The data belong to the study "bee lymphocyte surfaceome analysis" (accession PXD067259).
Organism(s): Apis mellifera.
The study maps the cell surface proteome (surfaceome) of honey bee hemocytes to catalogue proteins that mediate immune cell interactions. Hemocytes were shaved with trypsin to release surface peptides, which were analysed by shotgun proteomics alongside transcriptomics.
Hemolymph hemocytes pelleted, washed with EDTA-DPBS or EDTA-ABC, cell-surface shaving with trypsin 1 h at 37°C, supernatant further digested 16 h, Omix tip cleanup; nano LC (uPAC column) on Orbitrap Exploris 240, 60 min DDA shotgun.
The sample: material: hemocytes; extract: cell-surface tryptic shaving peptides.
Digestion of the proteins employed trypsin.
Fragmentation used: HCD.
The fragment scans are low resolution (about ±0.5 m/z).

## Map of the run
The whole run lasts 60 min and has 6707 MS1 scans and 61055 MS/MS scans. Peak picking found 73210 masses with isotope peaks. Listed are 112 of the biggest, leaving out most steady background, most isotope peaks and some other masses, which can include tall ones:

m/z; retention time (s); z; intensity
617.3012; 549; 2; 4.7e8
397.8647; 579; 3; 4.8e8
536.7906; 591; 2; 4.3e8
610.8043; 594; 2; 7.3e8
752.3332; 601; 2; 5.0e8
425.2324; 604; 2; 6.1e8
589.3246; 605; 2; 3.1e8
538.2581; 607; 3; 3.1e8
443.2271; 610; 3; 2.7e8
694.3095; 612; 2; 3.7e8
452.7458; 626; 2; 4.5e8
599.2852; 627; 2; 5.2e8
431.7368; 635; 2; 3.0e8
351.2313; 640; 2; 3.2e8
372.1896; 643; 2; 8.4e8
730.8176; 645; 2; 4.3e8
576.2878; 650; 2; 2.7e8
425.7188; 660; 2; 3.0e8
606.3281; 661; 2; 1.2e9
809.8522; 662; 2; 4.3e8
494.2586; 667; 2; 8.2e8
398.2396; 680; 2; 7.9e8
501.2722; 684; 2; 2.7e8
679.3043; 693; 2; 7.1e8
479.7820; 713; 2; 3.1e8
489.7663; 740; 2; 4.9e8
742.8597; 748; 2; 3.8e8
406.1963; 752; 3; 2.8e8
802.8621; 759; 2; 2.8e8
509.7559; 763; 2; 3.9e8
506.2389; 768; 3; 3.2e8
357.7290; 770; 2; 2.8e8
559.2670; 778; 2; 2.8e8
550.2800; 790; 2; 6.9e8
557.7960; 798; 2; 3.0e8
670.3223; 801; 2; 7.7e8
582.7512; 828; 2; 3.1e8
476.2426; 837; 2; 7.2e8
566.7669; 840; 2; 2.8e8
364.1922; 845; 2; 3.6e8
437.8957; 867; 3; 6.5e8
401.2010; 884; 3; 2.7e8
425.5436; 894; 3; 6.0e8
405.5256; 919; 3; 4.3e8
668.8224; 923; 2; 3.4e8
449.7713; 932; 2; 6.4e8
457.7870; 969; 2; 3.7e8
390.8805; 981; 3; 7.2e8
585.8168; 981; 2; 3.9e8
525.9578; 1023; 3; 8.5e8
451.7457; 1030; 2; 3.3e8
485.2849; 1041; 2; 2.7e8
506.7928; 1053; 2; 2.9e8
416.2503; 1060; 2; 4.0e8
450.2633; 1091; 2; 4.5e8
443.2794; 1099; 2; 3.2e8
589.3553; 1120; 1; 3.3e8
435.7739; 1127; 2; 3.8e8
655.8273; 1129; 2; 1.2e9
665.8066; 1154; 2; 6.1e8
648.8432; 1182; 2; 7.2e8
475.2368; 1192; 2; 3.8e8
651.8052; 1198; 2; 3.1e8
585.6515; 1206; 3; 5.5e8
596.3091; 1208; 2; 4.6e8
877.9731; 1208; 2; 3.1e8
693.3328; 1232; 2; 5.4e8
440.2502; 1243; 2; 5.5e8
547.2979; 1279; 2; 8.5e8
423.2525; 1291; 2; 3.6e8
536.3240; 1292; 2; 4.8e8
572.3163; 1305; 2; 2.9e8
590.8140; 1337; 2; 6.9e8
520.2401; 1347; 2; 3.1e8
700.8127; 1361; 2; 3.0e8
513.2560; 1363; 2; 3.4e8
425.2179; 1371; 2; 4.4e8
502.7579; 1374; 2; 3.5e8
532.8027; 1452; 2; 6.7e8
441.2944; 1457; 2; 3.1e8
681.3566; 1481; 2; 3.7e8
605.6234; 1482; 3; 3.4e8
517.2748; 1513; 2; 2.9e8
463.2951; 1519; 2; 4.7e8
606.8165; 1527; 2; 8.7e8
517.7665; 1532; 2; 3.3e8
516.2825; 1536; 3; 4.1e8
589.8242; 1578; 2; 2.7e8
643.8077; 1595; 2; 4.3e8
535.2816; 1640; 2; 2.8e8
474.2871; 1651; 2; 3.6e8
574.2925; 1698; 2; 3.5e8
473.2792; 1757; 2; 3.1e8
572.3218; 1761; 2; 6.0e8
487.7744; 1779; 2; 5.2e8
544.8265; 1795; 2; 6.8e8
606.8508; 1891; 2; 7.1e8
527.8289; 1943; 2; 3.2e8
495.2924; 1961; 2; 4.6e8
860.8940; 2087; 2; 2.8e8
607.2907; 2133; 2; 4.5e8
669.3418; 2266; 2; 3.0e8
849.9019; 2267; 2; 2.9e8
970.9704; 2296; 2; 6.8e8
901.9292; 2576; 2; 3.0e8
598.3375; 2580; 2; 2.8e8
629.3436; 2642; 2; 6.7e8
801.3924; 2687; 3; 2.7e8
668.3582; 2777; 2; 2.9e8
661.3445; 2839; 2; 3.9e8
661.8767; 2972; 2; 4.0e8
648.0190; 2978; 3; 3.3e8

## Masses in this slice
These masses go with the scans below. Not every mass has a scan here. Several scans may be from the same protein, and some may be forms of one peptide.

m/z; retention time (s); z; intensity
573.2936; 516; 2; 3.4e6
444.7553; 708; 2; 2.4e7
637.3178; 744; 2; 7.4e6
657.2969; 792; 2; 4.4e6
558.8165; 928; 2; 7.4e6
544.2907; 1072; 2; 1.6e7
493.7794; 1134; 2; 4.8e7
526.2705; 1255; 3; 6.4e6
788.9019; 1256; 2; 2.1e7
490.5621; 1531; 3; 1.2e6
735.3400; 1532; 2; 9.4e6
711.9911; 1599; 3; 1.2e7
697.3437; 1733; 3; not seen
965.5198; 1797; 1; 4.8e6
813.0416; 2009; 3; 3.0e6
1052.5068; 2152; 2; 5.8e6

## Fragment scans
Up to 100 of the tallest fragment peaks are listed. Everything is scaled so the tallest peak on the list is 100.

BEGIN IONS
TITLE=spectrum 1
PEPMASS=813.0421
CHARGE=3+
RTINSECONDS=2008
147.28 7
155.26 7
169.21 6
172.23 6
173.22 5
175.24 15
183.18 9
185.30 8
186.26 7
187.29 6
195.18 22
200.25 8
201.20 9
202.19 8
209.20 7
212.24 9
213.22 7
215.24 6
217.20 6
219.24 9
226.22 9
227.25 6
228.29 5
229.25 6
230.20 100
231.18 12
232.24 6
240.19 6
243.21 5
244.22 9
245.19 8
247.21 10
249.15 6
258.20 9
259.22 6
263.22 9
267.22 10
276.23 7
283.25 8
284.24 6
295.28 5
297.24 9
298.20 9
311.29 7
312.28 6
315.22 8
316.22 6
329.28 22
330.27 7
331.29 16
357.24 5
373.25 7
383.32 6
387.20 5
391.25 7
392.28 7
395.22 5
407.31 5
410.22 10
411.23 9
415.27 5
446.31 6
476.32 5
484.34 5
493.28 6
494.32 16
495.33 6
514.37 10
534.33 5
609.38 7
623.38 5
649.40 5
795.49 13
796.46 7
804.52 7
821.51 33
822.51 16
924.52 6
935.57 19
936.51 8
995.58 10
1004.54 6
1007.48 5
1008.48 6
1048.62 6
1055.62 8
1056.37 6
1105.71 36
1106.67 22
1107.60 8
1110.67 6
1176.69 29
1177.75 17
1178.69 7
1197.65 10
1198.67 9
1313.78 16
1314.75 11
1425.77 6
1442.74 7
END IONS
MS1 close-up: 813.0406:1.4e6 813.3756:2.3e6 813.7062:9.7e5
Candidates, best first:
1. TQVFFDEQEHAGLNPTESMTR (near certain, 99%)
Assignments: 175.24 y1, 212.24 b2-H2O, 230.20 b2, 258.20 y2-H2O, 276.23 y2, 311.29 b3-H2O, 329.28 b3, 407.31 y3, 494.32 y4, 495.33 y4 13C, 821.51 y7, 822.51 y7 13C, 935.57 y8, 936.51 y8 13C, 995.58 b8, 1048.62 y9, 1105.71 y10, 1106.67 y10 13C, 1176.69 y11, 1177.75 y11 13C, 1313.78 y12, 1314.75 y12 13C, 1425.77 y13-NH3, 1442.74 y13

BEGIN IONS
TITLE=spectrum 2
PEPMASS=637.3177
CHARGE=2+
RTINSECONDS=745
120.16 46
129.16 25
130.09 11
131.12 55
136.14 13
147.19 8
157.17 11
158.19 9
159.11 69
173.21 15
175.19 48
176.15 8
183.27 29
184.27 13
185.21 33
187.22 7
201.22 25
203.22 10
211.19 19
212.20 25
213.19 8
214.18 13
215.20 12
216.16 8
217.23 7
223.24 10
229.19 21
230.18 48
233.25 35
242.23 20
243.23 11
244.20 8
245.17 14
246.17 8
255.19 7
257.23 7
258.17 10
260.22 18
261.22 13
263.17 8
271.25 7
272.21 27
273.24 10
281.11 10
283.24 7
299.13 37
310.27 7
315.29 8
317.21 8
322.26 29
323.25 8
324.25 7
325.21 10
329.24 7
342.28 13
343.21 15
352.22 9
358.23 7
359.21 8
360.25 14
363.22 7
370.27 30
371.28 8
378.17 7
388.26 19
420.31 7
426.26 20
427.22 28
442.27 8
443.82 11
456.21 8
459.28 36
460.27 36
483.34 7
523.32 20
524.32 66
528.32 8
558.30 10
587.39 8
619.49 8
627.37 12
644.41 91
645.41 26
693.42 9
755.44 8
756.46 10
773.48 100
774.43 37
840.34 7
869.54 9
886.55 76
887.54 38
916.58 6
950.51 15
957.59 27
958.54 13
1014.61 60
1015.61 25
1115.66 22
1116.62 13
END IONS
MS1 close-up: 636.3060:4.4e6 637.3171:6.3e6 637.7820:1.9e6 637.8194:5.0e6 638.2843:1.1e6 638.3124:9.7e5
Candidates, best first: unassigned

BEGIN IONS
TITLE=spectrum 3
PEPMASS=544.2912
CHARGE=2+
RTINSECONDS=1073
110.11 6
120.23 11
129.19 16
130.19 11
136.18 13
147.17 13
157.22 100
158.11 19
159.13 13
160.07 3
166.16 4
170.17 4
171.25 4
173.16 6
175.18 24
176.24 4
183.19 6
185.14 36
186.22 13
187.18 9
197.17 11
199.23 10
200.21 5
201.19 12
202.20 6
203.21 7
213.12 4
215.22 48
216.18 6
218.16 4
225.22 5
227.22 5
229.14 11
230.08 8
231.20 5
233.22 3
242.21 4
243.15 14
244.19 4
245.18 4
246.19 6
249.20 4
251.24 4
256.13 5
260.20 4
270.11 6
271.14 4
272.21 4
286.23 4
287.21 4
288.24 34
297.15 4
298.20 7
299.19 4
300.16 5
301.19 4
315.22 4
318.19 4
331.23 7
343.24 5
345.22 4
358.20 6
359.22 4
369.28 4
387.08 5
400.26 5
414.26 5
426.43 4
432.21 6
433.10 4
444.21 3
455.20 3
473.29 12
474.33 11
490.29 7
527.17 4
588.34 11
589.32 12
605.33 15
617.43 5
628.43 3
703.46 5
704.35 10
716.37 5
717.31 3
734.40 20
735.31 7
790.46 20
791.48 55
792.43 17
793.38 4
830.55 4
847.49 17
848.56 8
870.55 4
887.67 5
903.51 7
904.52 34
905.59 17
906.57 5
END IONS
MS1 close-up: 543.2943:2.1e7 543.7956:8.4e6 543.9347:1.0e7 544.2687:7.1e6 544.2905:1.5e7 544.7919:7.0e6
Candidates, best first:
1. ALISDDNIAR (near certain, 99%)
Assignments: 157.22 a2, 175.18 y1, 185.14 b2, 229.14 y2-NH3, 246.19 y2, 298.20 b3, 359.22 y3, 473.29 y4, 588.34 y5, 703.46 y6, 790.46 y7, 903.51 y8

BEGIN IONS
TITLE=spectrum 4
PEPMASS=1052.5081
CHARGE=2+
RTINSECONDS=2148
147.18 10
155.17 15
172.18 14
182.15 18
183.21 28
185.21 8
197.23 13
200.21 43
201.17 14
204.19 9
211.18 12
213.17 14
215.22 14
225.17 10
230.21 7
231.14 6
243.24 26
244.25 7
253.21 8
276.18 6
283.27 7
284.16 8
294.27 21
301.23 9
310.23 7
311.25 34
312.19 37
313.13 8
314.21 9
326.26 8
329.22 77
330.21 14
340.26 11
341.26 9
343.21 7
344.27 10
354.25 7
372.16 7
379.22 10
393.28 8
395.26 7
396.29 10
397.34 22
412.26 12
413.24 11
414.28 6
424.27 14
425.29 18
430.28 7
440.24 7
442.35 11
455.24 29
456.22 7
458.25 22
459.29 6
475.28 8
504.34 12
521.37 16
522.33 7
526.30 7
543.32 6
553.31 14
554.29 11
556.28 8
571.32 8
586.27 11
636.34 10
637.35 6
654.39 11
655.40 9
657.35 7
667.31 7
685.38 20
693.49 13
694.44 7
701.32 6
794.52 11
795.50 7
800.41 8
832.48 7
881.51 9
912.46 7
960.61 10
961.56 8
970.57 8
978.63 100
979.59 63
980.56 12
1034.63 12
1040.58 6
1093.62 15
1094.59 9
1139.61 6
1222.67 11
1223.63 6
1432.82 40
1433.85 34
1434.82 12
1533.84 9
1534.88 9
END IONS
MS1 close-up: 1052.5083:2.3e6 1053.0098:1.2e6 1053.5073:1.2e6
Candidates, best first:
1. QAEIETPLEDPSTGDQVFK (near certain, 99%)
Assignments: 147.18 y1, 172.18 a2, 182.15 b2-H2O, 183.21 b2-NH3, 200.21 b2, 276.18 y2-H2O, 294.27 y2, 301.23 a3, 311.25 b3-H2O, 312.19 b3-NH3, 329.22 b3, 393.28 y3, 424.27 b4-H2O, 425.29 b4-NH3, 442.35 b4, 504.34 y4-NH3, 521.37 y4, 522.33 y4 13C, 543.32 a5, 553.31 b5-H2O, 571.32 b5, 636.34 y5, 654.39 b6-H2O, 693.49 y6, 694.44 y6 13C, 794.52 y7, 795.50 y7 13C, 881.51 y8, 960.61 y9-H2O, 978.63 y9, 979.59 y9 13C, 1093.62 y10, 1094.59 y10 13C, 1222.67 y11, 1223.63 b11, 1432.82 y13, 1433.85 y13 13C, 1533.84 y14, 1534.88 y14 13C

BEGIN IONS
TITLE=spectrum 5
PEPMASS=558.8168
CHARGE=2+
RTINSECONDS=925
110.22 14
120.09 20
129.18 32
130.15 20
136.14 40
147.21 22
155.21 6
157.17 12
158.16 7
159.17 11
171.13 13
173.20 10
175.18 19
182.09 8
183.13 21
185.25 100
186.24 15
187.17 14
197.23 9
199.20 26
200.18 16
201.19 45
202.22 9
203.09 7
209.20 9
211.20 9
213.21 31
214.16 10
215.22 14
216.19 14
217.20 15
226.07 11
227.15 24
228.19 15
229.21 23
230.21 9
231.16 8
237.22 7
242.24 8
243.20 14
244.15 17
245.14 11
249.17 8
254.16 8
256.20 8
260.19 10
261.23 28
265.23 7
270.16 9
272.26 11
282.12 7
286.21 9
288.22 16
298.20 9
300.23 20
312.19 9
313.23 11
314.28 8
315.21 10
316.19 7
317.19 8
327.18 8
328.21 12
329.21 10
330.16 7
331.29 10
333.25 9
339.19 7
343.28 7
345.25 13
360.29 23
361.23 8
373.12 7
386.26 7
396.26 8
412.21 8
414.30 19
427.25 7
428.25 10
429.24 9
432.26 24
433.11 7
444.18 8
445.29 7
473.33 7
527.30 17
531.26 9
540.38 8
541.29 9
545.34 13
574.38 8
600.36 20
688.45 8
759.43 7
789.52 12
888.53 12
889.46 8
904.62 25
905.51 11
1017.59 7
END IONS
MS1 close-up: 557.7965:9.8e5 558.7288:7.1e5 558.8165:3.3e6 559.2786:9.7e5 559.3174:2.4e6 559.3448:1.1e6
Candidates, best first:
1. VLDTNTIVNK (near certain, 99%)
Assignments: 129.18 y1-H2O, 147.21 y1, 185.25 a2, 213.21 b2, 243.20 y2-H2O, 244.15 y2-NH3, 261.23 y2, 300.23 a3, 328.21 b3, 343.28 y3-NH3, 360.29 y3, 361.23 y3 13C, 473.33 y4, 574.38 y5, 688.45 y6, 789.52 y7, 904.62 y8, 905.51 y8 13C, 1017.59 y9

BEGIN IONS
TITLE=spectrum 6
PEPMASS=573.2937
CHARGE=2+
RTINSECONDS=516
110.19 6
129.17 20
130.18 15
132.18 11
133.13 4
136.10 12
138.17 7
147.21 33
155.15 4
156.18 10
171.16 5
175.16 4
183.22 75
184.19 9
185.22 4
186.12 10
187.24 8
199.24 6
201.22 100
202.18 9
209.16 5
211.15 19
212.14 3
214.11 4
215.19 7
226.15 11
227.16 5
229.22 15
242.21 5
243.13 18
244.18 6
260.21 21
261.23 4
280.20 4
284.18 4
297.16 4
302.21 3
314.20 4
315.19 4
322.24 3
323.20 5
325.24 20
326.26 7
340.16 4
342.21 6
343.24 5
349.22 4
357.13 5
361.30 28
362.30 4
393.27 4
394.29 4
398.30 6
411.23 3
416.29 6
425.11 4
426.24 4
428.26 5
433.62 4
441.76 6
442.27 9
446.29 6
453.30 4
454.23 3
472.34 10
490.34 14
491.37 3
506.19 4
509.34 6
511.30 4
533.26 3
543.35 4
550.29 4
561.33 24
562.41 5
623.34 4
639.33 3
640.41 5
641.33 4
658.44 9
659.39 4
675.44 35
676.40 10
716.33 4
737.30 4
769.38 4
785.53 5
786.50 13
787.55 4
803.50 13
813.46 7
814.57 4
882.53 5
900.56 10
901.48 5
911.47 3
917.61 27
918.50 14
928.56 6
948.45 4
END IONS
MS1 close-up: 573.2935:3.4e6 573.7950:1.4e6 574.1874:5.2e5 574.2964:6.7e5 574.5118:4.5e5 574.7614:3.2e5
Candidates, best first:
1. EVNQNAETLK (near certain, 99%)
Assignments: 129.17 y1-H2O, 147.21 y1, 201.22 a2, 211.15 b2-H2O, 229.22 b2, 242.21 y2-H2O, 260.21 y2, 315.19 a3, 325.24 b3-H2O, 361.30 y3, 362.30 y3 13C, 453.30 b4-H2O, 472.34 y4-H2O, 490.34 y4, 491.37 y4 13C, 543.35 y5-H2O, 561.33 y5, 562.41 y5 13C, 639.33 b6-NH3, 658.44 y6-NH3, 659.39 y6-NH3 13C, 675.44 y6, 676.40 y6 13C, 786.50 y7-NH3, 787.55 y7-NH3 13C, 803.50 y7, 900.56 y8-NH3, 901.48 y8-NH3 13C, 917.61 y8, 918.50 y8 13C

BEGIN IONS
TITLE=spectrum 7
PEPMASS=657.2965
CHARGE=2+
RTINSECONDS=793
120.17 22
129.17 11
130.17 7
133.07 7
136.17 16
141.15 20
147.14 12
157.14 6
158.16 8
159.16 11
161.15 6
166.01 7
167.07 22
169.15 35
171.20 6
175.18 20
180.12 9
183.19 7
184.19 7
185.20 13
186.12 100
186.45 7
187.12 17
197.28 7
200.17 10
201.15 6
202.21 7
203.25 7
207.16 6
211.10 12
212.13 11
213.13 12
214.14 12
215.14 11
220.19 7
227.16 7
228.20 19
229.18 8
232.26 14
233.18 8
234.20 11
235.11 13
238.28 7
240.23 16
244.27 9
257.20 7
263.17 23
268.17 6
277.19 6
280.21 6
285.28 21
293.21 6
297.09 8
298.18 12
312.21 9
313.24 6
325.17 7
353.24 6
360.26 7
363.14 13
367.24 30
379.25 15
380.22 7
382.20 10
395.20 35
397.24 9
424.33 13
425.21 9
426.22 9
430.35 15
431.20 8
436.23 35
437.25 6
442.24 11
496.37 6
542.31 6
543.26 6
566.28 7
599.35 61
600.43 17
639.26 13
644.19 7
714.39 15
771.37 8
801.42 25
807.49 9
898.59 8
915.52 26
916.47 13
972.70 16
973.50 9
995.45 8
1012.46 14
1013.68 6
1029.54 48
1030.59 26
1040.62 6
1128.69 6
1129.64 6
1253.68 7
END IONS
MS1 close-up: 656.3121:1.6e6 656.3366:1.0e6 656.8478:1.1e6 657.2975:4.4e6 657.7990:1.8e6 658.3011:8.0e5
Candidates, best first:
1. ANVNNSDYGFGR (near certain, 99%)
Assignments: 120.17 imm(F), 136.17 imm(Y), 157.14 y1-H2O, 158.16 a2 or y1-NH3, 169.15 b2-NH3, 175.18 y1, 186.12 b2, 214.14 y2-H2O, 232.26 y2, 257.20 a3, 268.17 b3-NH3, 285.28 b3, 379.25 y3, 382.20 b4-NH3, 436.23 y4, 437.25 y4 13C, 496.37 b5-NH3, 599.35 y5, 714.39 y6, 801.42 y7, 915.52 y8, 916.47 y8 13C, 1012.46 y9-NH3, 1029.54 y9, 1030.59 y9 13C, 1128.69 y10

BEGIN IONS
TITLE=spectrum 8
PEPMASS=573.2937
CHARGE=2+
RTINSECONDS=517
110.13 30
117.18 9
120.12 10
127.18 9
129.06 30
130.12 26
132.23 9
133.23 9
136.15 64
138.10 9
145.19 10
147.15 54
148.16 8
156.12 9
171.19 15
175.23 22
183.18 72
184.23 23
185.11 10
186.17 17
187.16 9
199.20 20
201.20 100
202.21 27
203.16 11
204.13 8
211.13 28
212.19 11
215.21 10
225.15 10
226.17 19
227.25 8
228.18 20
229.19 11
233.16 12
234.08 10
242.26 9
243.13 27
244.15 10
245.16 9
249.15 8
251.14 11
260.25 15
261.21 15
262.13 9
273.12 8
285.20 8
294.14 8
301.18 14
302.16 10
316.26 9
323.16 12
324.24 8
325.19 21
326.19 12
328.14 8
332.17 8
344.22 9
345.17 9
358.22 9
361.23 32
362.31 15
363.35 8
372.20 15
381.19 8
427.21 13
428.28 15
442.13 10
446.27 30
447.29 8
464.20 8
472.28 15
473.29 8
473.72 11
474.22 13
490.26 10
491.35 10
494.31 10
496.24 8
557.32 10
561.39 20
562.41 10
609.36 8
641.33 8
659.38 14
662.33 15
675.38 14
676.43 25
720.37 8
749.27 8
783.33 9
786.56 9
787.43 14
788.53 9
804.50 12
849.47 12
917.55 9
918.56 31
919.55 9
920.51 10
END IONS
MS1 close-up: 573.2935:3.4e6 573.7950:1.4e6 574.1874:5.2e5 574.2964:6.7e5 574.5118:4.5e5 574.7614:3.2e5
The same precursor as scan 6 and at about the same time. Recurring here: that scan's y1, y2, y3, y4, y5, y6 and y8.
Candidates, best first:
1. EVNQNAETLK (near certain, 99%)
Assignments: 129.06 y1-H2O, 147.15 y1, 201.20 a2, 211.13 b2-H2O, 242.26 y2-H2O, 260.25 y2, 325.19 b3-H2O, 361.23 y3, 490.26 y4, 561.39 y5, 675.38 y6, 917.55 y8

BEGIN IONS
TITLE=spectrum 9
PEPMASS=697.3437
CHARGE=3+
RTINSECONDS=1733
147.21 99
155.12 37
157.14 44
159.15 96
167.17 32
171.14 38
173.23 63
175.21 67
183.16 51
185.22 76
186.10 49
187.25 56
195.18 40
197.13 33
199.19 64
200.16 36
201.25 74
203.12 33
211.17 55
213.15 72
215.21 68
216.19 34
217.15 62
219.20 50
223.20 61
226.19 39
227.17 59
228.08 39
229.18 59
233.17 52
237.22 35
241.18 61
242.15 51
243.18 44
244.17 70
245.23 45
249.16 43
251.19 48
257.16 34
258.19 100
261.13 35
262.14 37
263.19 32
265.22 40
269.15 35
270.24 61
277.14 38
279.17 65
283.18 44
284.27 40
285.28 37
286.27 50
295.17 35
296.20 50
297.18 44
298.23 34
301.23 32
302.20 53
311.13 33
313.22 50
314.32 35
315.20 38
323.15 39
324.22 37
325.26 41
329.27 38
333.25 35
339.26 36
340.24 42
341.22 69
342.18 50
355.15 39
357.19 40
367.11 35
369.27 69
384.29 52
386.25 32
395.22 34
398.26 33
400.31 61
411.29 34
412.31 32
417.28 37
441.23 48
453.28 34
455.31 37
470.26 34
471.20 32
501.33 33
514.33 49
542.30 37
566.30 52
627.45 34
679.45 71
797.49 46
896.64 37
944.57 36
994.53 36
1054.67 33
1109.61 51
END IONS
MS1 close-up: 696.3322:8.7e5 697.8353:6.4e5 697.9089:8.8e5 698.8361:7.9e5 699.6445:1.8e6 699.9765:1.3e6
Candidates, best first: unassigned

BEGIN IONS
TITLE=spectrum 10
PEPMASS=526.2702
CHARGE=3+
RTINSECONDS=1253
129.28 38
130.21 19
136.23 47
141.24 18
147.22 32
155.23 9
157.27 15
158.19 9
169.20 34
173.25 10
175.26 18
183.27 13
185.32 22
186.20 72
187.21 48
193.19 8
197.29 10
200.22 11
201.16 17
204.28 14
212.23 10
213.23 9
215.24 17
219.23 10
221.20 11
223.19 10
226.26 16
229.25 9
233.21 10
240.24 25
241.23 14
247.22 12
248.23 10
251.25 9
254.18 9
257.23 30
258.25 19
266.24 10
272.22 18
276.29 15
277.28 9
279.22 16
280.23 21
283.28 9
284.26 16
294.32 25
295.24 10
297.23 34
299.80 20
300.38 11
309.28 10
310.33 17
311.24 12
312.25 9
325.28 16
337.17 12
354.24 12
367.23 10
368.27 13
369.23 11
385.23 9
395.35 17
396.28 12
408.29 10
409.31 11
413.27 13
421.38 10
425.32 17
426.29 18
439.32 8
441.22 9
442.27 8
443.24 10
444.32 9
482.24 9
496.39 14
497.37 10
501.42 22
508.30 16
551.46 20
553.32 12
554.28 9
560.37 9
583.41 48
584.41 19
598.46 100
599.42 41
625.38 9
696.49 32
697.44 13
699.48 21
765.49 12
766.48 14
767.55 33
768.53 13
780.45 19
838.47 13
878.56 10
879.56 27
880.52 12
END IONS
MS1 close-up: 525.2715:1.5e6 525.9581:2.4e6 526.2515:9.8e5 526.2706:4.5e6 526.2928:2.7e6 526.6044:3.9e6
Candidates, best first:
1. ANAPAQEQAISTTFK (near certain, 99%)
Assignments: 129.28 y1-H2O or b3 2+, 147.22 y1, 169.20 b2-NH3, 186.20 b2, 229.25 a3, 240.24 b3-NH3, 257.23 b3, 276.29 y2-H2O, 294.32 y2, 354.24 b4, 395.35 y3, 408.29 b5-NH3, 425.32 b5, 496.39 y4, 553.32 b6, 583.41 y5, 584.41 y5 13C, 696.49 y6, 697.44 y6 13C, 767.55 y7, 768.53 y7 13C

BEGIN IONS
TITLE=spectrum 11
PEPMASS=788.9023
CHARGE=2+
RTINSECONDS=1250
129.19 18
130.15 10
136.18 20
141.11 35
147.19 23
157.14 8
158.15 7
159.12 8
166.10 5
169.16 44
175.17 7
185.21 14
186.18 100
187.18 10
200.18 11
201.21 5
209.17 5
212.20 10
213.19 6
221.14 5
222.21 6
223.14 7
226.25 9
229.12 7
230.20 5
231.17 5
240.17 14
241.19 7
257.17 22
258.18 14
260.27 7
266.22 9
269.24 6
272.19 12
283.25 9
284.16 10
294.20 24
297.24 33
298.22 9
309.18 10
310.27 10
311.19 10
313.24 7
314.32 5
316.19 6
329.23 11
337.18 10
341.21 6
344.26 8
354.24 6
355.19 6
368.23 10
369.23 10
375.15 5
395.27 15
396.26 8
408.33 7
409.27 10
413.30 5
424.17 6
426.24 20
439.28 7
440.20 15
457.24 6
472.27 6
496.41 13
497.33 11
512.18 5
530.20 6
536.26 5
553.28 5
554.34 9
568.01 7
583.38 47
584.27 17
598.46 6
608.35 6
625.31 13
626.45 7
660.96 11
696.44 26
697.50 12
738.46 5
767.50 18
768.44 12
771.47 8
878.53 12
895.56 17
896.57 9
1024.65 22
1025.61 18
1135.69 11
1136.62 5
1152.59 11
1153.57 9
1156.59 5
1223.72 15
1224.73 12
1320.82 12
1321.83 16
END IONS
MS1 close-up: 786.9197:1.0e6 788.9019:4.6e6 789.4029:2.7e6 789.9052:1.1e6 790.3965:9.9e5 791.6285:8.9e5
Same neutral mass as scan 10, at another charge and at about the same time. Recurring here: that scan's b6, y1, y2, y3, y4, y5, y6 and y7.
Candidates, best first:
1. ANAPAQEQAISTTFK (near certain, 99%)
Assignments: 129.19 y1-H2O, 147.19 y1, 169.16 b2-NH3, 186.18 b2, 229.12 a3, 240.17 b3-NH3, 257.17 b3, 294.20 y2, 337.18 b4-NH3, 354.24 b4, 395.27 y3, 408.33 b5-NH3, 496.41 y4, 536.26 b6-NH3, 553.28 b6, 583.38 y5, 584.27 y5 13C, 660.96 y12 2+, 696.44 y6, 697.50 y6 13C, 767.50 y7, 878.53 y8-NH3, 895.56 y8, 896.57 y8 13C, 1024.65 y9, 1025.61 y9 13C, 1152.59 y10, 1153.57 y10 13C, 1223.72 y11, 1224.73 y11 13C, 1320.82 y12

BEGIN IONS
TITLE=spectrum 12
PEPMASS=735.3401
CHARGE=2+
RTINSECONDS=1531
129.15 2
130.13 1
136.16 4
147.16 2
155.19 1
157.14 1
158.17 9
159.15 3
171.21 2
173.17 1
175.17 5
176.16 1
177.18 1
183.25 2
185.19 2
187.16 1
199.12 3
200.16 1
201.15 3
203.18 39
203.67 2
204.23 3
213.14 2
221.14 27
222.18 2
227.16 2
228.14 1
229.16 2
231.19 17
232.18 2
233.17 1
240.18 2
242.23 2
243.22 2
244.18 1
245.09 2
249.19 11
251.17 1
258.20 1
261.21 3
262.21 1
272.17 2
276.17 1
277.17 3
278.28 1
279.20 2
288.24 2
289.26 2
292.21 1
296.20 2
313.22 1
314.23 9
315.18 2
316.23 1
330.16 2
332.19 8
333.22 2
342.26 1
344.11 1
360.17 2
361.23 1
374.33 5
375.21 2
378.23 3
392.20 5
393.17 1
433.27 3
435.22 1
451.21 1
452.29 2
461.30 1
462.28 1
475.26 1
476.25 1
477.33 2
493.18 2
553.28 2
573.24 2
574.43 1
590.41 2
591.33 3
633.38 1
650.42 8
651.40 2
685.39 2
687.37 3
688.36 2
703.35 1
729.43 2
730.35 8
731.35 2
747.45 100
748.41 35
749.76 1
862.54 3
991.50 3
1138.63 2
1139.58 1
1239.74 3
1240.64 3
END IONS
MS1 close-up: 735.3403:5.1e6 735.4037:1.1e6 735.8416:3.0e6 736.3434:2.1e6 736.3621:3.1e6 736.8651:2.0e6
Candidates, best first:
1. MVTFEDPPTYNR (near certain, 99%)
Assignments: 136.16 imm(Y), 158.17 y1-NH3, 175.17 y1, 203.18 a2, 231.19 b2, 289.26 y2, 314.23 b3-H2O, 332.19 b3, 374.33 y6 2+, 452.29 y3, 650.42 y5, 651.40 y5 13C, 729.43 y6-H2O, 730.35 y6-NH3, 731.35 y6-NH3 13C, 747.45 y6, 748.41 y6 13C, 862.54 y7, 991.50 y8, 1239.74 y10, 1240.64 y10 13C

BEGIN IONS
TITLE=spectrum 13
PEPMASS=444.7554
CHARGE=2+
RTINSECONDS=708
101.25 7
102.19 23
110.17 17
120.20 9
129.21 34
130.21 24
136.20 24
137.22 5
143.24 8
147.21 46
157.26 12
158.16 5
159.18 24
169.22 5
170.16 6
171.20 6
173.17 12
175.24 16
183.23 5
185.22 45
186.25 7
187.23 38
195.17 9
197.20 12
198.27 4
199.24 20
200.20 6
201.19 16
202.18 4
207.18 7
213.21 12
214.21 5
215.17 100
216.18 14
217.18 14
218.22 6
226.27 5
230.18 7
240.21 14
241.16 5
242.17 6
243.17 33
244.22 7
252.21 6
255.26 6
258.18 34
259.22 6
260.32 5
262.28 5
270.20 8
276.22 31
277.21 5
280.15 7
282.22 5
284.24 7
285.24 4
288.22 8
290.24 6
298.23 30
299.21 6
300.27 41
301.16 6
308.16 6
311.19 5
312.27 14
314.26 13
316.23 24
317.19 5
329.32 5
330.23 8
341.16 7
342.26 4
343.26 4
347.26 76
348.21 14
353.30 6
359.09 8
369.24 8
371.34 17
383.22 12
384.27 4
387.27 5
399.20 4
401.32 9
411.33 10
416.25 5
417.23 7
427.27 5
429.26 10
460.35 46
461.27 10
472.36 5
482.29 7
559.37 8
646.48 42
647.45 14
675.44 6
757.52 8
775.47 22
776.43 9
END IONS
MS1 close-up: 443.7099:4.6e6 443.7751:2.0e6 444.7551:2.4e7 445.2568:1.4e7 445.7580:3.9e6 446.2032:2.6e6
Candidates, best first:
1. IESVIAEK (near certain, 99%)
Assignments: 129.21 y1-H2O, 147.21 y1, 215.17 a2, 243.17 b2, 258.18 y2-H2O, 276.22 y2, 312.27 b3-H2O, 347.26 y3, 401.32 a4, 411.33 b4-H2O, 429.26 b4, 460.35 y4, 461.27 y4 13C, 559.37 y5, 646.48 y6, 647.45 y6 13C, 757.52 y7-H2O, 775.47 y7, 776.43 y7 13C

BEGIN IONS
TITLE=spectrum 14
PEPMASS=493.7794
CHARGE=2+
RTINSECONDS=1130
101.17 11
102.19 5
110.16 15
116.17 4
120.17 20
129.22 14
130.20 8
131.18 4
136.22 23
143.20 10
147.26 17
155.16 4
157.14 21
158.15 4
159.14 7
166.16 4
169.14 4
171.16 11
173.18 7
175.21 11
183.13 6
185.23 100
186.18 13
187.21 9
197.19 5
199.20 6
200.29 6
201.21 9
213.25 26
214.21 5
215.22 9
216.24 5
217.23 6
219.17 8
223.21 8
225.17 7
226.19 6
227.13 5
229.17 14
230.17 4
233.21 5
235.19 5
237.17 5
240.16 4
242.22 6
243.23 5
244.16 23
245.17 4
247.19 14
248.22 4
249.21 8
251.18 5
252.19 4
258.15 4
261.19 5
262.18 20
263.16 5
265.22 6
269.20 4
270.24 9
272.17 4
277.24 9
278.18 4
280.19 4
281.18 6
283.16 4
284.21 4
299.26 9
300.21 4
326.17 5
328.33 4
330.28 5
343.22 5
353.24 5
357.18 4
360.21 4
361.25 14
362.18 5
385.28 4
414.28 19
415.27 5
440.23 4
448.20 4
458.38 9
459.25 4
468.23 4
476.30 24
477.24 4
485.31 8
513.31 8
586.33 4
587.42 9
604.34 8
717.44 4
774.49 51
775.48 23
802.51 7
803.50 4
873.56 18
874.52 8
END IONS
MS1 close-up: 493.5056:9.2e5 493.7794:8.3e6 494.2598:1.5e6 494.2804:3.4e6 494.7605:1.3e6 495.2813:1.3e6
Candidates, best first:
1. IVGLQDVDK (near certain, 99%)
Assignments: 129.22 y1-H2O, 147.26 y1, 185.23 a2, 213.25 b2, 242.22 a3, 244.16 y2-H2O, 262.18 y2, 270.24 b3, 361.25 y3, 362.18 y3 13C, 476.30 y4, 477.24 y4 13C, 586.33 y5-H2O, 604.34 y5, 717.44 y6, 774.49 y7, 775.48 y7 13C, 873.56 y8, 874.52 y8 13C

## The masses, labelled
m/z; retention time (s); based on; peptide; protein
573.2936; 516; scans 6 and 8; EVNQNAETLK; V-type proton ATPase subunit a (A0A7M7MNJ7)
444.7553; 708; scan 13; IESVIAEK; Thioredoxin, mitochondrial (A0A7M7R5Z5)
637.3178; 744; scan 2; unassigned; -
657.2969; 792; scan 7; ANVNNSDYGFGR; NIF3-like protein 1 (A0A7M7GXM3)
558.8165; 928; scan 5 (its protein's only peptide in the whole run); VLDTNTIVNK; Peroxisomal biogenesis factor 3 (A0A7M7GB25) (rests on one peptide)
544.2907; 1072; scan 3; ALISDDNIAR; V-type proton ATPase subunit a (A0A7M7MNJ7)
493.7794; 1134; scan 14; IVGLQDVDK; Thioredoxin, mitochondrial (A0A7M7R5Z5)
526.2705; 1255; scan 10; ANAPAQEQAISTTFK; Thioredoxin, mitochondrial (A0A7M7R5Z5)
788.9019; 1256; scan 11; ANAPAQEQAISTTFK; Thioredoxin, mitochondrial (A0A7M7R5Z5)
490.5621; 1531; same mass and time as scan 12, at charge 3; MVTFEDPPTYNR; V-type proton ATPase subunit a (A0A7M7MNJ7)
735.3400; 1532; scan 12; MVTFEDPPTYNR; V-type proton ATPase subunit a (A0A7M7MNJ7)
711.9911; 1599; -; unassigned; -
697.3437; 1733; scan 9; unassigned; -
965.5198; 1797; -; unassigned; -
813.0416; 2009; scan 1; TQVFFDEQEHAGLNPTESMTR; V-type proton ATPase subunit a (A0A7M7MNJ7)
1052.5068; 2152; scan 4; QAEIETPLEDPSTGDQVFK; V-type proton ATPase subunit a (A0A7M7MNJ7)

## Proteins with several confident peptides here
- Scans 1, 3, 4, 6, 8 and 12: 5 peptides of V-type proton ATPase subunit a (LOC727630, A0A7M7MNJ7). These scans cover residues 110-119, 135-165, 205-223 and 361-372 of its 844 residues.
- Scans 10, 11, 13 and 14: 3 peptides of Thioredoxin, mitochondrial (410120, A0A7M7R5Z5). These scans cover residues 19-33, 70-77 and 118-126 of its 136 residues.